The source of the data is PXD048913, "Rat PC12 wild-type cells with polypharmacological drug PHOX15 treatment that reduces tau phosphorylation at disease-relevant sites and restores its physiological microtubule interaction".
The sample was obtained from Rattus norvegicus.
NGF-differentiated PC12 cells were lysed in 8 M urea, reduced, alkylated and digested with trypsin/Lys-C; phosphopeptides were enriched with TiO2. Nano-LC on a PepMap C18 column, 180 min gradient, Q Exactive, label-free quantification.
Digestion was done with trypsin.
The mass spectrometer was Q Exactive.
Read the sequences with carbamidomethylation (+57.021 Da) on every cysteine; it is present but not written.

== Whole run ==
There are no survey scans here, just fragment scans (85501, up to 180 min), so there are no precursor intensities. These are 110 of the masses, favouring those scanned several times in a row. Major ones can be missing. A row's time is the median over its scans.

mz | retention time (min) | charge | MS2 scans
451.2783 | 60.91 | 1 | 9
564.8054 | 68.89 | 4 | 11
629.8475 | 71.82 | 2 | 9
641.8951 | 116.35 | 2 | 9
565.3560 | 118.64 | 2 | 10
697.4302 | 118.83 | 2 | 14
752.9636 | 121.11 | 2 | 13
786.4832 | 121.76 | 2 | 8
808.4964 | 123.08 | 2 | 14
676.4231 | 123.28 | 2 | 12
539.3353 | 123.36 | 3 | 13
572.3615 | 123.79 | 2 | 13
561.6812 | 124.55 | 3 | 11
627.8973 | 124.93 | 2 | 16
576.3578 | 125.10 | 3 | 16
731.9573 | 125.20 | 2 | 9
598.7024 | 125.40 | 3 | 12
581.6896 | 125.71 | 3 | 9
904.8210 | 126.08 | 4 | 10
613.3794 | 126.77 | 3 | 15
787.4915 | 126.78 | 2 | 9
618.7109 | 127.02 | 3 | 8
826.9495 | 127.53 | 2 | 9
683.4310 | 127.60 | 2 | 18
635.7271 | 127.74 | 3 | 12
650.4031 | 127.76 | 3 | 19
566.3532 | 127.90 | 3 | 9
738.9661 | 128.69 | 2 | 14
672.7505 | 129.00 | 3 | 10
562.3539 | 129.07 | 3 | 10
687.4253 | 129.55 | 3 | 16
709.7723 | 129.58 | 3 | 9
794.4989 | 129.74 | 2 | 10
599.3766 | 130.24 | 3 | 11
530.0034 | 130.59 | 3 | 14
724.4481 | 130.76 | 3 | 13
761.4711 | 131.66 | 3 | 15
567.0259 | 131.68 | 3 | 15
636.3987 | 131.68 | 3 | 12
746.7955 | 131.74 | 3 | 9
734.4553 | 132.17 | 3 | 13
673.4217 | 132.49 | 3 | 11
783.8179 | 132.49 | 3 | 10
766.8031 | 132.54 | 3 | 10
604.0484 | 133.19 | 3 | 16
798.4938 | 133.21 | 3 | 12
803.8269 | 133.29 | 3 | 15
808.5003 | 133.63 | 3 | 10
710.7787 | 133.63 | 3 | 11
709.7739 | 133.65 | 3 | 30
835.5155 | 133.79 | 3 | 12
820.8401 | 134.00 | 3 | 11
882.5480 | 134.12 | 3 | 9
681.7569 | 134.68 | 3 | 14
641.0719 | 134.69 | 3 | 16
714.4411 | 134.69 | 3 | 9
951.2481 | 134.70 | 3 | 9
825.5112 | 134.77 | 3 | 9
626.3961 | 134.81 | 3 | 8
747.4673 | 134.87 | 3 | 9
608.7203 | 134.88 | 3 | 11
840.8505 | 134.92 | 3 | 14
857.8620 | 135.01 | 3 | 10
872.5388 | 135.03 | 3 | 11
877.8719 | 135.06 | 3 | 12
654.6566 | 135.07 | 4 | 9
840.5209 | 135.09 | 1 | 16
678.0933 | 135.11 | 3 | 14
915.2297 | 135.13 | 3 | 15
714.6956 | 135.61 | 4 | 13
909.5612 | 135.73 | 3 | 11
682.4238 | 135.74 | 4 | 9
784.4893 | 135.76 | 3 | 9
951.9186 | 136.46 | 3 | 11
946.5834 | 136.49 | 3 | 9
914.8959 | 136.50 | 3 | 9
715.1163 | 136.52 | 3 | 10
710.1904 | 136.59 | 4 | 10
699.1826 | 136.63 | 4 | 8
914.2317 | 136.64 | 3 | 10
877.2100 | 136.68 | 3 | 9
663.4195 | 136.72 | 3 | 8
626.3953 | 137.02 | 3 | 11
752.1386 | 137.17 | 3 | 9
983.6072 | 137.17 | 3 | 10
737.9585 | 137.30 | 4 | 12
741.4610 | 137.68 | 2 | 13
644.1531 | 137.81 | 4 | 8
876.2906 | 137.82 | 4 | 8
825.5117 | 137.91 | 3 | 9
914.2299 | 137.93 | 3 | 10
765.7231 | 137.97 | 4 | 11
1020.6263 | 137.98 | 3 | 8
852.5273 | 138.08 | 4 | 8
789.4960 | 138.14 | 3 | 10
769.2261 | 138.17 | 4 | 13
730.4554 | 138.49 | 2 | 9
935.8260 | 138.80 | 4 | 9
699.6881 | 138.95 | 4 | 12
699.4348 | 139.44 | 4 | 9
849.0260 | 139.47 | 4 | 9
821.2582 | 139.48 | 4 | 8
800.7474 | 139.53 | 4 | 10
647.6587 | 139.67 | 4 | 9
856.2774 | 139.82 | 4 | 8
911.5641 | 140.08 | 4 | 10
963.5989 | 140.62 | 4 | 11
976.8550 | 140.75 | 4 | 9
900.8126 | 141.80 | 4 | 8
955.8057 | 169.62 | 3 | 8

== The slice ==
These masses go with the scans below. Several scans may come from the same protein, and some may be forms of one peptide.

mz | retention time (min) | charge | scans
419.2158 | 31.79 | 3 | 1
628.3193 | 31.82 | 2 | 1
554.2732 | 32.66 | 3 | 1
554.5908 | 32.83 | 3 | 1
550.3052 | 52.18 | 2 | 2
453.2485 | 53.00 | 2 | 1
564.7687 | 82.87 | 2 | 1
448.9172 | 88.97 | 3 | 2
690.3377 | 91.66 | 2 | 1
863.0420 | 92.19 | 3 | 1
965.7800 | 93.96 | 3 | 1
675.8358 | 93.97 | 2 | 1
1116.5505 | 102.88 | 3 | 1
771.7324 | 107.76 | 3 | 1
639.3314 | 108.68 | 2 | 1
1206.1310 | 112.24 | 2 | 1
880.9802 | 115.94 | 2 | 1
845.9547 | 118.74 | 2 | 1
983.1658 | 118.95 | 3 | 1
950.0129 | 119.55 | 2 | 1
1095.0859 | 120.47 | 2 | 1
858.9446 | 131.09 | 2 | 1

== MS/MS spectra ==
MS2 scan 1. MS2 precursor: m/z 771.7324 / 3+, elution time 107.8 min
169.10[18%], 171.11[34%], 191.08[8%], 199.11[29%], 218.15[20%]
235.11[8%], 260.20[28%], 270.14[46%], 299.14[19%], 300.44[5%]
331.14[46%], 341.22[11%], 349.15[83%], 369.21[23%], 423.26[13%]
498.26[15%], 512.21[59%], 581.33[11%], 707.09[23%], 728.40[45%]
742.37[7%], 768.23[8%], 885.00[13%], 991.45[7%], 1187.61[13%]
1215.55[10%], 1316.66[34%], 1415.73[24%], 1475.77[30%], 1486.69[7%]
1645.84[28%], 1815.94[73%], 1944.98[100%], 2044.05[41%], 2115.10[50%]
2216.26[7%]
Identified fragments:
* 218.15 = y2 +AK
* 1187.61 = y10
* 1316.66 = y11 +E
* 1415.73 = y12 +V
* 1645.84 = y14 +TE
* 1815.94 = y16 +GL
* 1944.98 = y17 +E
* 2044.05 = y18 +V
* 2115.10 = y19 +A
* 199.11 = b2 +TP
* 270.14 = b3 +A
* 369.21 = b4 +V
* 498.26 = b5 +E
* 171.11 = a2
* 341.22 = a4
* 169.10 = int PA
Top hit: TPAVEGLTEVEEEELRAELAK (prob. 90%)
Source protein: Tumor protein D54 (Tpd52l2, Q6PCT3)

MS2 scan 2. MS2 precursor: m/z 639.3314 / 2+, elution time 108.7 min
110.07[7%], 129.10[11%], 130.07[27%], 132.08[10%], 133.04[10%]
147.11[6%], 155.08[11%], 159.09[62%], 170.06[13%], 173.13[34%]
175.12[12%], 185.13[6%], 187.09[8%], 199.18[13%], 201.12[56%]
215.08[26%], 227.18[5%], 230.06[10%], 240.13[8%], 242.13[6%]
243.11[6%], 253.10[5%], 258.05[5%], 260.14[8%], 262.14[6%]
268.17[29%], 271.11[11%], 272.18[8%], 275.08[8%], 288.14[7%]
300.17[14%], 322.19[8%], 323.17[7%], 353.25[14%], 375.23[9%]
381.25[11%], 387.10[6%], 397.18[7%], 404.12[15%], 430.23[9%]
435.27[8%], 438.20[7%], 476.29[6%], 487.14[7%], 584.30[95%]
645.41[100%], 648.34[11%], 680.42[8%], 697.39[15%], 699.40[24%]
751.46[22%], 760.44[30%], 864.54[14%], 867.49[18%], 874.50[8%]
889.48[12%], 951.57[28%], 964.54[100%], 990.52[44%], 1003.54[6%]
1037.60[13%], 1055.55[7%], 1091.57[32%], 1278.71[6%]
Identified fragments:
* 175.12 = y1 +R
* 322.19 = y2 +F
* 435.27 = y3 +L
* 645.41 = y5 +PL
* 760.44 = y6 +D
* 889.48 = y7 +E
* 990.52 = y8 +T
* 1091.57 = y9 +T
* 288.14 = b2 +WT
* 260.14 = a2
* 159.09 = imm. W
Top hit: WTTEDPLLFR (prob. 99%)
Source protein: L antigen family member 3 (Ctag2l2, M0R3X9)
Likely co-fragmented peptide: CNEIISWLDK, 2+, precursor 639.31. Ions: y1 147.11, y2 262.14, b2 275.08, y3 375.23, b3 404.12, y5 648.34, y7 874.50, y8 1003.54

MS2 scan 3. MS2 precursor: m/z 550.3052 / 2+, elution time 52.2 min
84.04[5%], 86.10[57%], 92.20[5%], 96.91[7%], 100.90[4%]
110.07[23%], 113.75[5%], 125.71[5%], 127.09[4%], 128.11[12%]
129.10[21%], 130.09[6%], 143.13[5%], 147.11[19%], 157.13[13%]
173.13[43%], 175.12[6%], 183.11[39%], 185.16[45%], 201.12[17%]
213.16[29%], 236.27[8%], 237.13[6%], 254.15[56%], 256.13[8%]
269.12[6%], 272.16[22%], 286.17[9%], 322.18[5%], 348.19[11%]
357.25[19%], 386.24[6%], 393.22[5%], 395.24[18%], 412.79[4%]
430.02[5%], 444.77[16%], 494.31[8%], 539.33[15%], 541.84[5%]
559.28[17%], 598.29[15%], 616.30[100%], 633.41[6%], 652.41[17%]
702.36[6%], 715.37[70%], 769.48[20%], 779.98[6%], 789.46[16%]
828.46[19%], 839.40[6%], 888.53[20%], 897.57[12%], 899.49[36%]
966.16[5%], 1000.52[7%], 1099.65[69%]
Identified fragments:
* 147.11 = y1 +K
* 348.19 = y4 +GSG
* 559.28 = y6 +PN
* 616.30 = y7 +G
* 715.37 = y8 +V
* 828.46 = y9 +L
* 899.49 = y10 +A
* 201.12 = b2 +VT
* 272.16 = b3 +A
* 129.10 = y1-H2O
* 130.09 = y1-NH3
* 598.29 = y7-H2O
* 183.11 = b2-H2O
* 254.15 = b3-H2O
* 173.13 = a2
* 185.16 = int LV-CO
* 213.16 = int LV
* 269.12 = int GPN
* 286.17 = int TAL
* 86.10 = imm. L/I
Top hit: VTALVGPNGSGK (prob. 90%)
Source protein: Antigen peptide transporter 1 (Tap1, P36370) (or a close relative)

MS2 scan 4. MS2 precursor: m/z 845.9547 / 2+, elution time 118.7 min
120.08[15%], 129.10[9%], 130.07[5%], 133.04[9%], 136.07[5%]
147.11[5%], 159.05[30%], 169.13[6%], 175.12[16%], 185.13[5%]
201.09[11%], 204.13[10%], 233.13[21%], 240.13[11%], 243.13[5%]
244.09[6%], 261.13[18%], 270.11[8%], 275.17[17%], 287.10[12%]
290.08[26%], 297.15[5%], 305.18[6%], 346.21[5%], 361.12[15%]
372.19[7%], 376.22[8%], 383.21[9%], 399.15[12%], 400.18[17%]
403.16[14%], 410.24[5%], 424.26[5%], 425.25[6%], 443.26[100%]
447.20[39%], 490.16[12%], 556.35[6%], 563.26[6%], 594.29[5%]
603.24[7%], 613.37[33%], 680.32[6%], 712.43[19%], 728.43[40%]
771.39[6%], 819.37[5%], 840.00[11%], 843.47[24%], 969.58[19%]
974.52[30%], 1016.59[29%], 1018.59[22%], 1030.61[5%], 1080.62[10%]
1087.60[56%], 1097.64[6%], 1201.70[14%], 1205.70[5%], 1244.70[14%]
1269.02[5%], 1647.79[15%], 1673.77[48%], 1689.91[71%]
Identified fragments:
* 147.11 = y1 +K
* 305.18 = y3 +SA
* 376.22 = y4 +A
* 728.43 = y8
* 969.58 = y11 +GAI
* 1097.64 = y12 +Q
* 1244.70 = y13 +F
* 261.13 = b2 +M(ox)L
* 447.20 = b3 +W
* 129.10 = y1-H2O
* 613.37 = y7-H2O
* 1080.62 = y12-NH3
* 383.21 = b3-CH4SO
* 233.13 = a2
* 240.13 = int PAA
* 424.26 = int PAAIA
* 120.08 = imm. F
Top hit: M(ox)LWFQGAIPAAIASAK (prob. 99%)
Source protein: UBX domain-containing protein 4 (Ubxn4, Q5HZY0)

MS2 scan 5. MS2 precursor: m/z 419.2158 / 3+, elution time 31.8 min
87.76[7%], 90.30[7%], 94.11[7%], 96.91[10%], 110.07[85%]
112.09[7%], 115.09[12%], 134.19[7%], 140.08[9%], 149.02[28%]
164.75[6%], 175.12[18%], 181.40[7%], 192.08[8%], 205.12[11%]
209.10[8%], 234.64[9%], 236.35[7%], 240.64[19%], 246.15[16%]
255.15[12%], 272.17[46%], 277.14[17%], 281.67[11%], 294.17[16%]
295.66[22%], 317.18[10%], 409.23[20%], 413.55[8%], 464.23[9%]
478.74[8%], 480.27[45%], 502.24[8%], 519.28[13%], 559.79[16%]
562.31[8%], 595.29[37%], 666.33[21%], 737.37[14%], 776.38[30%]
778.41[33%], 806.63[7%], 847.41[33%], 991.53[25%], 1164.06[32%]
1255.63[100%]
Identified fragments:
* 175.12 = y1 +R
* 272.17 = y2 +P
* 409.23 = y3 +H
* 205.12 = y3++
* 480.27 = y4 +A
* 240.64 = y4++
* 595.29 = y5 +D
* 666.33 = y6 +A
* 737.37 = y7 +A
* 559.79 = y10++ +RPQ
* 294.17 = b2 +HR
* 519.28 = b4 +PQ
* 295.66 = b5++ +A
* 776.38 = b7 +AD
* 847.41 = b8 +A
* 255.15 = y2-NH3
* 277.14 = b2-NH3
* 413.55 = precursor-NH3+++
* 1255.63 = precursor
* 209.10 = int AH
* 110.07 = imm. H
* 112.09 = imm. R-NH3
Top hit: HRPQAADAHPR (prob. 90%)
Source protein: L antigen family member 3 (Ctag2l2, M0R3X9)

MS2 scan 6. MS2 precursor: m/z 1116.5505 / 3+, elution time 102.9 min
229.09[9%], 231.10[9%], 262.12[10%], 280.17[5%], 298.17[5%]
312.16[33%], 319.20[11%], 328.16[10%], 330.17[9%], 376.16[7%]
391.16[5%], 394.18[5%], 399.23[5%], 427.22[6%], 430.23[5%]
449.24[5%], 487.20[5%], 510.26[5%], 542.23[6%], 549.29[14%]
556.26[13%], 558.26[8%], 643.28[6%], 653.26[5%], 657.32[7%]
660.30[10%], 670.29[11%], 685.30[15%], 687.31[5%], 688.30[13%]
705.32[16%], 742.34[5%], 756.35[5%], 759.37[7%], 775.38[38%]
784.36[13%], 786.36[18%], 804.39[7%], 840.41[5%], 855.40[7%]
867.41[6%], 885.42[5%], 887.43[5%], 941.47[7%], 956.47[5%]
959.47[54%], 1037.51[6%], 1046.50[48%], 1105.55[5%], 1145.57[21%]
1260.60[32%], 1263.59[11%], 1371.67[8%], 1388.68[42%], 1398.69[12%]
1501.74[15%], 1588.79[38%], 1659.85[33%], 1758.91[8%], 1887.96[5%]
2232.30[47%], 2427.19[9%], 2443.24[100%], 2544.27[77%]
Identified fragments:
* 319.20 = y3 +TAK
* 549.29 = y5 +TE
* 775.38 = y7 +PE
* 959.47 = y9 +PS
* 1046.50 = y10 +S
* 1145.57 = y11 +V
* 1260.60 = y12 +D
* 1388.68 = y13 +K
* 1588.79 = y15 +SI
* 1659.85 = y16 +A
* 1758.91 = y17 +V
* 1887.96 = y18 +E
* 2443.24 = y23
* 2544.27 = y24 +T
* 330.17 = b3 +VTE
* 705.32 = b6 +FNN
* 804.39 = b7 +V
* 430.23 = y4-H2O
* 941.47 = y9-H2O
* 1371.67 = y13-NH3
* 312.16 = b3-H2O
* 687.31 = b6-H2O
* 688.30 = b6-NH3
* 887.43 = b8-H2O
* 229.09 = int NN
* 231.10 = int TE
* 262.12 = int FN
* 280.17 = int VTP-H2O
* 298.17 = int VTP
* 328.16 = int NNV
* 376.16 = int FNN
* 391.16 = int EFN
* 399.23 = int TPLS
* 487.20 = int EEEV
* 556.26 = int PLSEE
* 685.30 = int PLSEEE
Top hit: VTEFNNVTPLSEEEVASIKDVSPSPETETAK (prob. 99%)
Source protein: Microtubule-associated protein 4 (Map4, Q5M7W5)

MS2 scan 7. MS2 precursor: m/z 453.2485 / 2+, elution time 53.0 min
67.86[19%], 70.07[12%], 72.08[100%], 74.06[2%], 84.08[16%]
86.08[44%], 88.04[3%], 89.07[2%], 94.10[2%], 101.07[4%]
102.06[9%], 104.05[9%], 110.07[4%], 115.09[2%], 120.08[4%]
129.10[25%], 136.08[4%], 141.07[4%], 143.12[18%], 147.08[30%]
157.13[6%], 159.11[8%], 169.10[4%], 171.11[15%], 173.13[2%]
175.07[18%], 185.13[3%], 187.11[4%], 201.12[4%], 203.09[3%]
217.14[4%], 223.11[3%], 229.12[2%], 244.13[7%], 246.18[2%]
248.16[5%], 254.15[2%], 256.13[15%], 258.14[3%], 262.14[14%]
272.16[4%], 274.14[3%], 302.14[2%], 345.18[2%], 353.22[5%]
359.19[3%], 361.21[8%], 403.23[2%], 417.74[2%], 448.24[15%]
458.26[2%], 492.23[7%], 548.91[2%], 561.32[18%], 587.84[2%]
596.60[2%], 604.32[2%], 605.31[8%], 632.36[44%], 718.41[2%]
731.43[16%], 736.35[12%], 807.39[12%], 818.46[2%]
Identified fragments:
* 262.14 = y2 +DK
* 361.21 = y3 +V
* 448.24 = y4 +S
* 561.32 = y5 +L
* 632.36 = y6 +A
* 731.43 = y7 +V
* 818.46 = y8 +S
* 175.07 = b2 +SS
* 274.14 = b3 +V
* 345.18 = b4 +A
* 458.26 = b5 +L
* 129.10 = y1-H2O
* 244.13 = y2-H2O
* 272.16 = y5-H2O++
* 256.13 = b3-H2O
* 147.08 = a2
* 157.13 = int AL-CO
* 159.11 = int SV-CO
* 169.10 = int SV-H2O
* 173.13 = int LS-CO
* 185.13 = int AL
* 187.11 = int SV
* 201.12 = int LS
* 258.14 = int SVA
* 302.14 = int SVD
* 72.08 = imm. V
* 84.08 = imm. K-NH3
* 88.04 = imm. D
Top hit: SSVALSVDK (prob. 99%)
Source protein: Microtubule-associated protein 4 (Map4, Q5M7W5)
Likely co-fragmented peptide: VAMIDETK, 2+, precursor 453.73. Ions: b2 171.11, y2 248.16, y4 492.23, y5 605.31, y6 736.35, y7 807.39

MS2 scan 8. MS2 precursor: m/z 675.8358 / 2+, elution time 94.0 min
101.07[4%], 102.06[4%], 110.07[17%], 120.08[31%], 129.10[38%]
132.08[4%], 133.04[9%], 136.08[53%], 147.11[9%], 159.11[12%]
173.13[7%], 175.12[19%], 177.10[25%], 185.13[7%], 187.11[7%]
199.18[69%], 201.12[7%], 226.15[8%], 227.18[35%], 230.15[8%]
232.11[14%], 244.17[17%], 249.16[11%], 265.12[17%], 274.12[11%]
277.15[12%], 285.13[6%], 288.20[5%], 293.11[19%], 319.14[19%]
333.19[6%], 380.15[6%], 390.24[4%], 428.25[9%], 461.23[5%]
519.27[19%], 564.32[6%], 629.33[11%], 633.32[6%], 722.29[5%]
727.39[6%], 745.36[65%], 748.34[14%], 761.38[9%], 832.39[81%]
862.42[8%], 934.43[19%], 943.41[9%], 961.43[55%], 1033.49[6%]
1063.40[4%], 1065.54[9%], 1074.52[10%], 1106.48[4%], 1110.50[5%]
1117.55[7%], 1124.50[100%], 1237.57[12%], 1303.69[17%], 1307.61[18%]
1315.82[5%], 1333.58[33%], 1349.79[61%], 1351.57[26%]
Identified fragments:
* 175.12 = y1 +R
* 333.19 = y3 +AS
* 519.27 = y4 +W
* 745.36 = y6 +PE
* 832.39 = y7 +S
* 961.43 = y8 +E
* 1124.50 = y9 +Y
* 227.18 = b2 +LL
* 390.24 = b3 +Y
* 1106.48 = y9-H2O
* 199.18 = a2
* 249.16 = int LY-CO
* 265.12 = int YE-CO
* 277.15 = int LY
* 293.11 = int YE
* 380.15 = int YES
* 102.06 = imm. E
* 136.08 = imm. Y
Top hit: LLYESPEWASR (prob. 99%)
Source protein: Antigen peptide transporter 1 (Tap1, P36370)

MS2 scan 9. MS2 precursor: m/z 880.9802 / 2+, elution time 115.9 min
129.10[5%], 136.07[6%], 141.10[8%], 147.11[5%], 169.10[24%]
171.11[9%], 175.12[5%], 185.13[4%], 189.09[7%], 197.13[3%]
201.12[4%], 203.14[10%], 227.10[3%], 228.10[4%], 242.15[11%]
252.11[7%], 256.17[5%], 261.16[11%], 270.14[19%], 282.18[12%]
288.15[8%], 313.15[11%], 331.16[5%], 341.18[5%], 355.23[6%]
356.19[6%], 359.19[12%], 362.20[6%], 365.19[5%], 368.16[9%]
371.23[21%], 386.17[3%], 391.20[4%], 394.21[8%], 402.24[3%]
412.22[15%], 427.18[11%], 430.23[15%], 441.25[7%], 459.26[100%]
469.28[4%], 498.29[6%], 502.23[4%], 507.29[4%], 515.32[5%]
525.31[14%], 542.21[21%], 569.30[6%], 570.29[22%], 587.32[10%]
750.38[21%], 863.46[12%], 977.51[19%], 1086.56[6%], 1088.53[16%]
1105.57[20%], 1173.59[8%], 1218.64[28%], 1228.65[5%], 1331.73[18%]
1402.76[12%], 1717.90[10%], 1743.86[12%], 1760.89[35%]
Identified fragments:
* 147.11 = y1 +K
* 261.16 = y3 +GG
* 362.20 = y4 +T
* 459.26 = y5 +P
* 587.32 = y6 +Q
* 750.38 = y7 +Y
* 863.46 = y8 +L
* 977.51 = y9 +N
* 1105.57 = y10 +Q
* 1218.64 = y11 +L
* 1331.73 = y12 +L
* 189.09 = b2 +ST
* 288.15 = b3 +V
* 359.19 = b4 +A
* 430.23 = b5 +A
* 129.10 = y1-H2O
* 441.25 = y5-H2O
* 569.30 = y6-H2O
* 570.29 = y6-NH3
* 1088.53 = y10-NH3
* 270.14 = b3-H2O
* 341.18 = b4-H2O
* 412.22 = b5-H2O
* 525.31 = b6-H2O
* 402.24 = a5
* 171.11 = int VA
* 185.13 = int AL
* 201.12 = int TV
* 242.15 = int LQ
* 256.17 = int AAL
* 313.15 = int PTGG
* 355.23 = int LLQ
* 356.19 = int LQN
* 391.20 = int NLY
* 469.28 = int LLQN
* 136.07 = imm. Y
Top hit: STVAALLQNLYQPTGGK (prob. 99%)
Source protein: Antigen peptide transporter 1 (Tap1, P36370)

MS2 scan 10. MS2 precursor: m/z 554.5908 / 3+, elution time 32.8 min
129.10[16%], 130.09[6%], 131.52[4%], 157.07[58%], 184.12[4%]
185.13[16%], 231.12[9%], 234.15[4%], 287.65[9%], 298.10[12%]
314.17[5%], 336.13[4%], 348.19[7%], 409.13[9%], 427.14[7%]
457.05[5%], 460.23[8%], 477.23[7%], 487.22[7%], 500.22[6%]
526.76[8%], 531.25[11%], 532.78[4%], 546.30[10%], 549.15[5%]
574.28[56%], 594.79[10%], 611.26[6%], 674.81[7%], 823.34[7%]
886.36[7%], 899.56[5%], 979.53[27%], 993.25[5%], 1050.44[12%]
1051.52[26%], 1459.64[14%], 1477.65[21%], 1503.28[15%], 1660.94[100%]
Identified fragments:
* 234.15 = y2 +SK
* 348.19 = y3 +N
* 477.23 = y4 +E
* 574.28 = y5 +P
* 287.65 = y5++
* 1051.52 = y9
* 594.79 = y10++ +H
* 674.81 = y11++ +C
* 1477.65 = y12 +E
* 185.13 = b2 +AL
* 314.17 = b3 +E
* 611.26 = b5 +CH
* 823.34 = b7 +PD
* 129.10 = y1-H2O
* 130.09 = y1-NH3
* 1459.64 = y12-H2O
* 409.13 = int ECH-H2O
* 427.14 = int ECH
Top hit: ALECHPDKHPENSK (prob. 90%)
Source protein: DnaJ homolog subfamily C member 12 (Dnajc12, Q925T0)

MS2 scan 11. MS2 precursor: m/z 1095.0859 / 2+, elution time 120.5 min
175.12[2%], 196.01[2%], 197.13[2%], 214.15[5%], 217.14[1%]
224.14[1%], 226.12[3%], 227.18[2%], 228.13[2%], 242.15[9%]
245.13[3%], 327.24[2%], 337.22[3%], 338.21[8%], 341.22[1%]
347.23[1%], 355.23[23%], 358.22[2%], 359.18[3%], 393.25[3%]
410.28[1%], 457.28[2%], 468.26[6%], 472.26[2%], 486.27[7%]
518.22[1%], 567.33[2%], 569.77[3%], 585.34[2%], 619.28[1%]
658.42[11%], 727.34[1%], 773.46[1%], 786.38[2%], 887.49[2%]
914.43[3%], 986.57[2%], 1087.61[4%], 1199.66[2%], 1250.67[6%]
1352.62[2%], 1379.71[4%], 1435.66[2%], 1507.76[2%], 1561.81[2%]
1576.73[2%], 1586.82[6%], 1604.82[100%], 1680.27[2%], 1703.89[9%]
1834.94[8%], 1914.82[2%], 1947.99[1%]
Identified fragments:
* 175.12 = y1 +R
* 658.42 = y6
* 773.46 = y7 +D
* 887.49 = y8 +N
* 986.57 = y9 +V
* 1087.61 = y10 +T
* 1250.67 = y11 +Y
* 1379.71 = y12 +E
* 1507.76 = y13 +Q
* 1604.82 = y14 +P
* 1703.89 = y15 +V
* 1834.94 = y16 +M
* 1947.99 = y17 +L
* 242.15 = b2 +QL
* 355.23 = b3 +L
* 486.27 = b4 +M
* 585.34 = b5 +V
* 1586.82 = y14-H2O
* 224.14 = b2-H2O
* 337.22 = b3-H2O
* 338.21 = b3-NH3
* 468.26 = b4-H2O
* 567.33 = b5-H2O
* 214.15 = a2
* 327.24 = a3
* 197.13 = int VP
* 217.14 = int LM-CO
* 226.12 = int PQ
* 227.18 = int LL
* 245.13 = int LM
* 358.22 = int LLM
* 457.28 = int LLMV
* 518.22 = int PQEY
Top hit: QLLMVPQEYTVNDSILAVR (prob. 99%)
Source protein: L antigen family member 3 (Ctag2l2, M0R3X9)

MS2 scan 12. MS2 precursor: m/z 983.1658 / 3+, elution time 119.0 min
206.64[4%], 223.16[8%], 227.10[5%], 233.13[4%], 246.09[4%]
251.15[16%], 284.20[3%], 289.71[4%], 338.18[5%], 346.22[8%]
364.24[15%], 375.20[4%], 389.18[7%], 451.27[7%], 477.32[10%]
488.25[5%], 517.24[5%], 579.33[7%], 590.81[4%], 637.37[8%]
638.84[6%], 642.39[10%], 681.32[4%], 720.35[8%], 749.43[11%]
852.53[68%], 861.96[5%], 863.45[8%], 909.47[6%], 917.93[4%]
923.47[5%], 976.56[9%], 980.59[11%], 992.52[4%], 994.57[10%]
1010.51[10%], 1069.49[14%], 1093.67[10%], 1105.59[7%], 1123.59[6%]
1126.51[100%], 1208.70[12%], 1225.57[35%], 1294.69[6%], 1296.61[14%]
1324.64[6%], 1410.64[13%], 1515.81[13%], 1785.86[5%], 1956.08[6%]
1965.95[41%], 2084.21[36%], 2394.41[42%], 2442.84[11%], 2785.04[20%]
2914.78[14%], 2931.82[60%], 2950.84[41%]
Identified fragments:
* 338.18 = y2 +YR
* 451.27 = y3 +L
* 579.33 = y4 +Q
* 749.43 = y6 +GL
* 909.47 = y7 +C
* 1069.49 = y8 +C
* 1126.51 = y9 +G
* 1225.57 = y10 +V
* 1296.61 = y11 +A
* 1410.64 = y12 +N
* 284.20 = b3 +LGI
* 861.96 = b16++
* 638.84 = b12-NH3++
* 389.18 = int PYQ
* 488.25 = int PYQV
Top hit: LGIPYQVIHNASIMNAVGCCGLQLYR (prob. 90%)
Source protein: diphthine methyl ester synthase (Dph5, F7F6W5)

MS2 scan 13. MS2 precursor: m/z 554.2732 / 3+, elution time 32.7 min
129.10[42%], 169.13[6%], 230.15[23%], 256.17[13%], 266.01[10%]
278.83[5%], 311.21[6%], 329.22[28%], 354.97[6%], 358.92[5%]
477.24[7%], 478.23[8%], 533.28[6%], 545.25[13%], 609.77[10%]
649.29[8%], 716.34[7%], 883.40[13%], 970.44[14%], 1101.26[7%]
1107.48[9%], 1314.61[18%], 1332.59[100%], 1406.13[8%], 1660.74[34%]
Identified fragments:
* 477.24 = y5
* 883.40 = y9
* 970.44 = y10 +S
* 1107.48 = y11 +H
* 1332.59 = y13 +PQ
* 716.34 = y14++ +V
* 230.15 = b2 +TK
* 329.22 = b3 +V
* 545.25 = y11-H2O++
* 609.77 = y12-NH3++
* 1314.61 = y13-H2O
* 311.21 = b3-H2O
Top hit: TKVPQHSGPHDTSGGR (prob. 90%)
Source protein: RNA polymerase II subunit A C-terminal domain phosphatase (Ctdp1, A0A0G2K0J7)

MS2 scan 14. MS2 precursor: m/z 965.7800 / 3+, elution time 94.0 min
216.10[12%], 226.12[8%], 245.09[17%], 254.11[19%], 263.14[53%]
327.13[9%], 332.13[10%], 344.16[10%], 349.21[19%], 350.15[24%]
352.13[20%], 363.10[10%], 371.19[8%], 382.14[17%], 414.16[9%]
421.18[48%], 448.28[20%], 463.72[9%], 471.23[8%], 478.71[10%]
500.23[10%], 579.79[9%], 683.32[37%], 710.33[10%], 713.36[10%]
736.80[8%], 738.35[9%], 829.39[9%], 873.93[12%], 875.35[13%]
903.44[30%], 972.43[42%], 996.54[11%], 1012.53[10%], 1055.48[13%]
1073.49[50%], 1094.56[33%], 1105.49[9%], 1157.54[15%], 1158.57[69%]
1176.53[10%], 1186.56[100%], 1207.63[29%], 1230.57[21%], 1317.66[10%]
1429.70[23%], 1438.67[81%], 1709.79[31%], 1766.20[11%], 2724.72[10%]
Identified fragments:
* 263.14 = y2 +PF
* 471.23 = y4 +HA
* 683.32 = y6 +PD
* 1438.67 = y14
* 1709.79 = y17 +PSS
* 713.36 = b7
* 972.43 = b10 +GSD
* 1073.49 = b11 +T
* 1186.56 = b12 +L
* 903.44 = y18-NH3++
* 1055.48 = b11-H2O
* 1158.57 = a12
* 350.15 = int PDH
* 414.16 = int PGSGD
* 421.18 = int PDHA
Top hit: VVGGREN(deam)GSDTLPSSPGSGDQTLPDHAPF (prob. 80%)
Source protein: Tumor protein D54 (Tpd52l2, Q6PCT3), if the peptide is right

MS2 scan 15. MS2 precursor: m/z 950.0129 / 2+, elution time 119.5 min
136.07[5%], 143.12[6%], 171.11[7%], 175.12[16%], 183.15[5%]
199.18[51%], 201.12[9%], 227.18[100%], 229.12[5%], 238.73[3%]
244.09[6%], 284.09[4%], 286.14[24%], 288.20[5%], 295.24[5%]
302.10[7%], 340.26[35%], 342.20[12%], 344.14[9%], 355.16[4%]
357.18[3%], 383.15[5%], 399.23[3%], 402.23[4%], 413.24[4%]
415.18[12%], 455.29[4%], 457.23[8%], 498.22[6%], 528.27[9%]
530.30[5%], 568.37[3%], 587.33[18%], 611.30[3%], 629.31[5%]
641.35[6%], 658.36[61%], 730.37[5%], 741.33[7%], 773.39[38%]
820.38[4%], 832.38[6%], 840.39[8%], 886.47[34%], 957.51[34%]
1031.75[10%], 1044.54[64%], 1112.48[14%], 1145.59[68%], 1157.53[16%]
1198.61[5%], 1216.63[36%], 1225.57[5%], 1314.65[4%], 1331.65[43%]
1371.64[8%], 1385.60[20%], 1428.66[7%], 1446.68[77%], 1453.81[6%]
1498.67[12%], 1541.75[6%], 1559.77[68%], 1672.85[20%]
Identified fragments:
* 175.12 = y1 +R
* 288.20 = y2 +L
* 530.30 = y4 +NQ
* 587.33 = y5 +G
* 658.36 = y6 +A
* 773.39 = y7 +D
* 886.47 = y8 +L
* 957.51 = y9 +A
* 1044.54 = y10 +S
* 1145.59 = y11 +T
* 1216.63 = y12 +A
* 1331.65 = y13 +D
* 1446.68 = y14 +D
* 1559.77 = y15 +L
* 1672.85 = y16 +I
* 227.18 = b2 +LL
* 340.26 = b3 +I
* 568.37 = b5 +LD
* 1198.61 = y12-H2O
* 1541.75 = y15-H2O
* 199.18 = a2
* 201.12 = int LD-CO
* 229.12 = int LD
* 244.09 = int DAG
* 302.10 = int DDA
* 342.20 = int ILD
* 344.14 = int LDD
* 357.18 = int LDAG
* 415.18 = int LDDA
* 455.29 = int LILD
* 457.23 = int ILDD
Top hit: LLILDDATSALDAGNQLR (prob. 99%)
Source protein: Antigen peptide transporter 1 (Tap1, P36370)
Likely co-fragmented peptide: GIDIQDVSMVVNYDMAK, 2+, precursor 949.45. Ions: b2 171.11, b3 286.14, b4 399.23, y6 741.33, y7 840.39, y10 1157.53, y12 1371.64

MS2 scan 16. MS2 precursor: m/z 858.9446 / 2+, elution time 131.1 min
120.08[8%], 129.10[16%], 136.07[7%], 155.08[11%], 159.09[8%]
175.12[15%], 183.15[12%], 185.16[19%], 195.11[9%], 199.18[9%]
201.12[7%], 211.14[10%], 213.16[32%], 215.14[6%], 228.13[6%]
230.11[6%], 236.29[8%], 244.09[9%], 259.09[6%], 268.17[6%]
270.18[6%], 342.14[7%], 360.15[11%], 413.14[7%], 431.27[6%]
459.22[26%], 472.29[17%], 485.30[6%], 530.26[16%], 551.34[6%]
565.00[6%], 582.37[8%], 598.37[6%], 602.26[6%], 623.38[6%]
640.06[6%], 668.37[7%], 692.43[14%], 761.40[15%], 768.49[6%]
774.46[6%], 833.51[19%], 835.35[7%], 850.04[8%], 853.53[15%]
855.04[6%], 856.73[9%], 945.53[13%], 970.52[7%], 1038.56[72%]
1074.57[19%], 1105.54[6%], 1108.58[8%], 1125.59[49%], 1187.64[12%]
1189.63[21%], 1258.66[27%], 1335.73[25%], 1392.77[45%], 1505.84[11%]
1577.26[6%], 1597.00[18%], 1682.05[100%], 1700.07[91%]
Identified fragments:
* 175.12 = y1 +R
* 472.29 = y4 +PTV
* 761.40 = y7 +SAM
* 945.53 = y9 +AL
* 1074.57 = y10 +E
* 1187.64 = y11 +L
* 360.15 = b3 +(carb)-STQ
* 459.22 = b4 +V
* 530.26 = b5 +A
* 342.14 = b3-H2O
Top hit: (carb)-STQVALEALSAMPTVR (prob. 80%)
Source protein: Antigen peptide transporter 1 (Tap1, P36370), if the peptide is right

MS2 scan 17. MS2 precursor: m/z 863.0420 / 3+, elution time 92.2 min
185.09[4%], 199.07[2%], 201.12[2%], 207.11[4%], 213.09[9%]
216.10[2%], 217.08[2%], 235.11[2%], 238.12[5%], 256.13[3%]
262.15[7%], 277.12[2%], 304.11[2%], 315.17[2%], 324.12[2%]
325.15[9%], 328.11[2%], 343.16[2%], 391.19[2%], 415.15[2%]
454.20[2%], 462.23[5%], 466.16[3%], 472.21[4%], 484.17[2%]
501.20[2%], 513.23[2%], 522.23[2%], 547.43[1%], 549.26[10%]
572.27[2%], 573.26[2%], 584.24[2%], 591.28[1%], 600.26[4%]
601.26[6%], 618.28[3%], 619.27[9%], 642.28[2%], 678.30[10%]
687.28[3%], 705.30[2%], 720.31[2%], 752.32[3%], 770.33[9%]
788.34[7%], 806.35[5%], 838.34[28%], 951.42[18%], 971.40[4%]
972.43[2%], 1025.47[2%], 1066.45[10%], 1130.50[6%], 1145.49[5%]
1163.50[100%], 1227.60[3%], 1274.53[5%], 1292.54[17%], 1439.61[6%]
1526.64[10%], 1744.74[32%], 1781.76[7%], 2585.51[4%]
Identified fragments:
* 262.15 = y2 +SR
* 391.19 = y3 +E
* 462.23 = y4 +A
* 549.26 = y5 +S
* 678.30 = y6 +E
* 838.34 = y7 +C
* 951.42 = y8 +I
* 1066.45 = y9 +D
* 1163.50 = y10 +P
* 1292.54 = y11 +E
* 1439.61 = y12 +F
* 720.31 = y12++
* 1526.64 = y13 +S
* 1781.76 = y16 +PSA
* 216.10 = b2 +QS
* 618.28 = b6
* 705.30 = b7 +S
* 806.35 = b8 +T
* 1145.49 = y10-H2O
* 1274.53 = y11-H2O
* 199.07 = b2-NH3
* 328.11 = b3-NH3
* 415.15 = b4-NH3
* 501.20 = b5-H2O
* 600.26 = b6-H2O
* 788.34 = b8-H2O
* 972.43 = b10-H2O
* 1130.50 = b12-H2O
* 185.09 = int PS
* 207.11 = int SF-CO
* 213.09 = int PD
* 217.08 = int SE
* 235.11 = int SF
* 238.12 = int PSA-H2O
* 256.13 = int PSA
* 277.12 = int FE
* 304.11 = int SES
* 343.16 = int PSAS
* 619.27 = int PSASFE
Top hit: QSESSVSTPSASFEPDICESAESR (prob. 99%)
Source protein: UBX domain-containing protein 4 (Ubxn4, Q5HZY0)

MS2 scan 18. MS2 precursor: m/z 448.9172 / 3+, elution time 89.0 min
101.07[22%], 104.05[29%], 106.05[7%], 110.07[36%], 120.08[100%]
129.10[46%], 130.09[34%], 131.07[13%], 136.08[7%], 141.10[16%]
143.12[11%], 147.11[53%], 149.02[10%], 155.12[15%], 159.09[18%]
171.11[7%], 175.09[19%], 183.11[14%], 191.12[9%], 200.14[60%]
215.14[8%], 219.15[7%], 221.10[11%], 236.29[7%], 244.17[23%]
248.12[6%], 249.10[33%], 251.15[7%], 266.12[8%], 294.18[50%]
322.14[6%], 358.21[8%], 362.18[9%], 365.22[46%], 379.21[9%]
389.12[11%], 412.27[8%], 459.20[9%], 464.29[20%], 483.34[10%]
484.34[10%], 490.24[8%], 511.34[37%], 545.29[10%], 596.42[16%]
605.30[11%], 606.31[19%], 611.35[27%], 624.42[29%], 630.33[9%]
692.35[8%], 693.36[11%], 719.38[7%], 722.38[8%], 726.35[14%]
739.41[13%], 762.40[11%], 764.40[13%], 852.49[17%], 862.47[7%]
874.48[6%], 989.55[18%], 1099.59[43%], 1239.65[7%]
Identified fragments:
* 147.11 = y1 +K
* 294.18 = y2 +F
* 365.22 = y3 +A
* 183.11 = y3++
* 464.29 = y4 +V
* 611.35 = y5 +F
* 739.41 = y6 +Q
* 852.49 = y7 +L
* 989.55 = y8 +H
* 129.10 = y1-H2O
* 130.09 = y1-NH3
* 722.38 = y6-NH3
* 200.14 = a2
* 143.12 = int VA-CO
* 171.11 = int VA
* 251.15 = int HL
* 266.12 = int QH
* 379.21 = int IQH
* 101.07 = imm. Q
* 110.07 = imm. H
* 120.08 = imm. F
Top hit: NIQHLQFVAFK (prob. 99%)
Source protein: L antigen family member 3 (Ctag2l2, M0R3X9)
Likely co-fragmented peptide: RVVGVLLGSWQK, 3+, precursor 447.94. Ions: b4 412.27, b5 511.34, y5 605.30, b6 624.42

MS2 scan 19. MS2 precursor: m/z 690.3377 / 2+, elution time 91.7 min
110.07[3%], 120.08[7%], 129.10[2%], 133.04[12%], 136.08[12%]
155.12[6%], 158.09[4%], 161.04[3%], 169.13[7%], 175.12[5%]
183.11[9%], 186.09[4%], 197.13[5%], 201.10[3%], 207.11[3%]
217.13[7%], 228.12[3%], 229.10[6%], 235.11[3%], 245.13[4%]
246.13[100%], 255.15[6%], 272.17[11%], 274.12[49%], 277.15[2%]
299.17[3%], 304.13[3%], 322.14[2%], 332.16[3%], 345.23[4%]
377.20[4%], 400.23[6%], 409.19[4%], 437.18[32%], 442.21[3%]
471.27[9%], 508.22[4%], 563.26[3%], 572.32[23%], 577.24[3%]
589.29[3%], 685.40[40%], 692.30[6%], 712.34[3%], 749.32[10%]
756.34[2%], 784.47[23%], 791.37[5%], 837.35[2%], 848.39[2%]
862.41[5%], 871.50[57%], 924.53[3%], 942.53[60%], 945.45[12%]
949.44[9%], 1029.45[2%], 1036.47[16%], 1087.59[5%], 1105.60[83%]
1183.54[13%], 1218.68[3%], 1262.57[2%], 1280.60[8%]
Identified fragments:
* 175.12 = y1 +R
* 377.20 = y3 +MA
* 563.26 = y5 +AD
* 692.30 = y6 +E
* 791.37 = y7 +V
* 862.41 = y8 +A
* 949.44 = y9 +S
* 1036.47 = y10 +S
* 1183.54 = y11 +F
* 1280.60 = y12 +P
* 197.13 = b2 +VP
* 589.29 = b6
* 158.09 = y1-NH3
* 1262.57 = y12-H2O
* 169.13 = a2
* 120.08 = imm. F
Top hit: VPFSSAVEADMAR (prob. 90%)
Source protein: L antigen family member 3 (Ctag2l2, M0R3X9)
Likely co-fragmented peptide: CLYASVLTAQPR, 2+, precursor 689.86. Ions: y2 272.17, b2 274.12, y3 400.23, b3 437.18, y4 471.27, b4 508.22, y5 572.32, y6 685.40, y7 784.47, y8 871.50, y9 942.53, y10 1105.60, y11 1218.68

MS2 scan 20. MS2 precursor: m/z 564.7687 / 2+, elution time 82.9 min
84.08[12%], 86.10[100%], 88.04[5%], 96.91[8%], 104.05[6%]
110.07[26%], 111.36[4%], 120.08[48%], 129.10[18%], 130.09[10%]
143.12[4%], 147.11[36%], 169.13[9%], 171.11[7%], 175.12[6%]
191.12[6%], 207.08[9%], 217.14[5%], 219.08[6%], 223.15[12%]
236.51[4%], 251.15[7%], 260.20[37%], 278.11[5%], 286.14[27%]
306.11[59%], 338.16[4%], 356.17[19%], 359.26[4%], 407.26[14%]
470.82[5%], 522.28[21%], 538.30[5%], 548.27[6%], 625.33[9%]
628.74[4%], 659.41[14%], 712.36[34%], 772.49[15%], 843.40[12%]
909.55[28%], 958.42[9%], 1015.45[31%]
Identified fragments:
* 175.12 = y1 +R
* 538.30 = y4 +YSI
* 625.33 = y5 +S
* 712.36 = y6 +S
* 843.40 = y7 +M
* 958.42 = y8 +D
* 1015.45 = y9 +G
* 171.11 = b2 +LG
* 286.14 = b3 +D
* 143.12 = a2
* 86.10 = imm. L/I
* 88.04 = imm. D
* 104.05 = imm. M
Top hit: LGDMSSYSIR (prob. 99%)
Source protein: Tumor protein D54 (Tpd52l2, Q6PCT3)

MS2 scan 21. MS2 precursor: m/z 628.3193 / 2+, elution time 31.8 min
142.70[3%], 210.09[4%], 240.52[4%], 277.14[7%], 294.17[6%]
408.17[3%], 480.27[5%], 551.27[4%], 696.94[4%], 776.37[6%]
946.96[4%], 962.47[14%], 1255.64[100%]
Same neutral mass as scan 5, at another charge and at about the same time. Shared peaks include that scan's b2, b7 and y4.
Identified fragments:
* 480.27 = y4
* 962.47 = y9
* 294.17 = b2 +HR
* 776.37 = b7
* 277.14 = b2-NH3
* 1255.64 = precursor
Top hit: HRPQAADAHPR (prob. 60%)
Source protein: L antigen family member 3 (Ctag2l2, M0R3X9), if the peptide is right

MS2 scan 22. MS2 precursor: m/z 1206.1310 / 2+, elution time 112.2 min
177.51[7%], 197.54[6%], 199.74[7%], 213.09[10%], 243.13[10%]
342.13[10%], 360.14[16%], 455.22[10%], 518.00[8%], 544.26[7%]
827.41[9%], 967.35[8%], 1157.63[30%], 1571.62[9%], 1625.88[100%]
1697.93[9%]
Identified fragments:
* 1157.63 = y11
* 1625.88 = y17
* 360.14 = b3 +ETE
* 213.09 = b2-H2O
* 342.13 = b3-H2O
* 455.22 = b4-H2O
* 243.13 = int EL
Top hit: ETELELAPAAGTAPLSETEVALAK (prob. 60%)
Source protein: Microtubule-associated protein 4 (Map4, Q5M7W5), if the peptide is right

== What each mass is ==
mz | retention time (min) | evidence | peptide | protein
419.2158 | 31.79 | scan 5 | HRPQAADAHPR | Ctag2l2
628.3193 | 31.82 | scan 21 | HRPQAADAHPR (uncertain) | Ctag2l2, if the peptide is right
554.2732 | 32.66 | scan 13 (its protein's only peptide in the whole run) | TKVPQHSGPHDTSGGR | Ctdp1 (rests on one peptide)
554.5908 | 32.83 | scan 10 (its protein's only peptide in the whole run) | ALECHPDKHPENSK | Dnajc12 (rests on one peptide)
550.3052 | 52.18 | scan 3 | VTALVGPNGSGK | Tap1 (or a close relative)
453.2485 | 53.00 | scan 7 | SSVALSVDK | Map4
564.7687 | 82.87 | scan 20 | LGDMSSYSIR | Tpd52l2
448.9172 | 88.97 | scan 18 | NIQHLQFVAFK | Ctag2l2
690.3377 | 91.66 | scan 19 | VPFSSAVEADMAR | Ctag2l2
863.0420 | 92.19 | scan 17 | QSESSVSTPSASFEPDICESAESR | Ubxn4
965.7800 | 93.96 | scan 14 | VVGGREN(deam)GSDTLPSSPGSGDQTLPDHAPF (uncertain) | Tpd52l2, if the peptide is right
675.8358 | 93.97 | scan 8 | LLYESPEWASR | Tap1
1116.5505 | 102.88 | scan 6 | VTEFNNVTPLSEEEVASIKDVSPSPETETAK | Map4
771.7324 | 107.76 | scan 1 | TPAVEGLTEVEEEELRAELAK | Tpd52l2
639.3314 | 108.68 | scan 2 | WTTEDPLLFR | Ctag2l2
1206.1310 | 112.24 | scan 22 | ETELELAPAAGTAPLSETEVALAK (uncertain) | Map4, if the peptide is right
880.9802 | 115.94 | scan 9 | STVAALLQNLYQPTGGK | Tap1
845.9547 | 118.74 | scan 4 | M(ox)LWFQGAIPAAIASAK | Ubxn4
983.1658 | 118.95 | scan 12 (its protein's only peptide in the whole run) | LGIPYQVIHNASIMNAVGCCGLQLYR | Dph5 (rests on one peptide)
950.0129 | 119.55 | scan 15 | LLILDDATSALDAGNQLR | Tap1
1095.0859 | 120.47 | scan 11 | QLLMVPQEYTVNDSILAVR | Ctag2l2
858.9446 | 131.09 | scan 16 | (carb)-STQVALEALSAMPTVR (uncertain) | Tap1, if the peptide is right

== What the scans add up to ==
- Scans 1 and 20: 2 peptides of Tumor protein D54 (Tpd52l2, Q6PCT3). These scans cover residues 35-55 and 155-164 of its 220 residues. Scan 14 may belong here too.
- Scans 2, 5, 11, 18 and 19: 5 peptides of L antigen family member 3 (Ctag2l2, M0R3X9). These scans cover residues 24-34, 113-125, 135-163 and 179-189 of its 198 residues. Scan 21 may belong here too.
- Scans 3, 8, 9 and 15: 4 peptides of Antigen peptide transporter 1 (Tap1, P36370). These scans cover residues 510-538, 640-657 and 661-671 of its 725 residues. 1 of the peptides could also come from a close relative. Scan 16 may belong here too.
- Scans 4 and 17: 2 peptides of UBX domain-containing protein 4 (Ubxn4, Q5HZY0). These scans cover residues 1-16 and 126-149 of its 506 residues.
- Scans 6 and 7: 2 peptides of Microtubule-associated protein 4 (Map4, Q5M7W5). These scans cover residues 499-529 and 872-880 of its 1057 residues. Scan 22 may belong here too.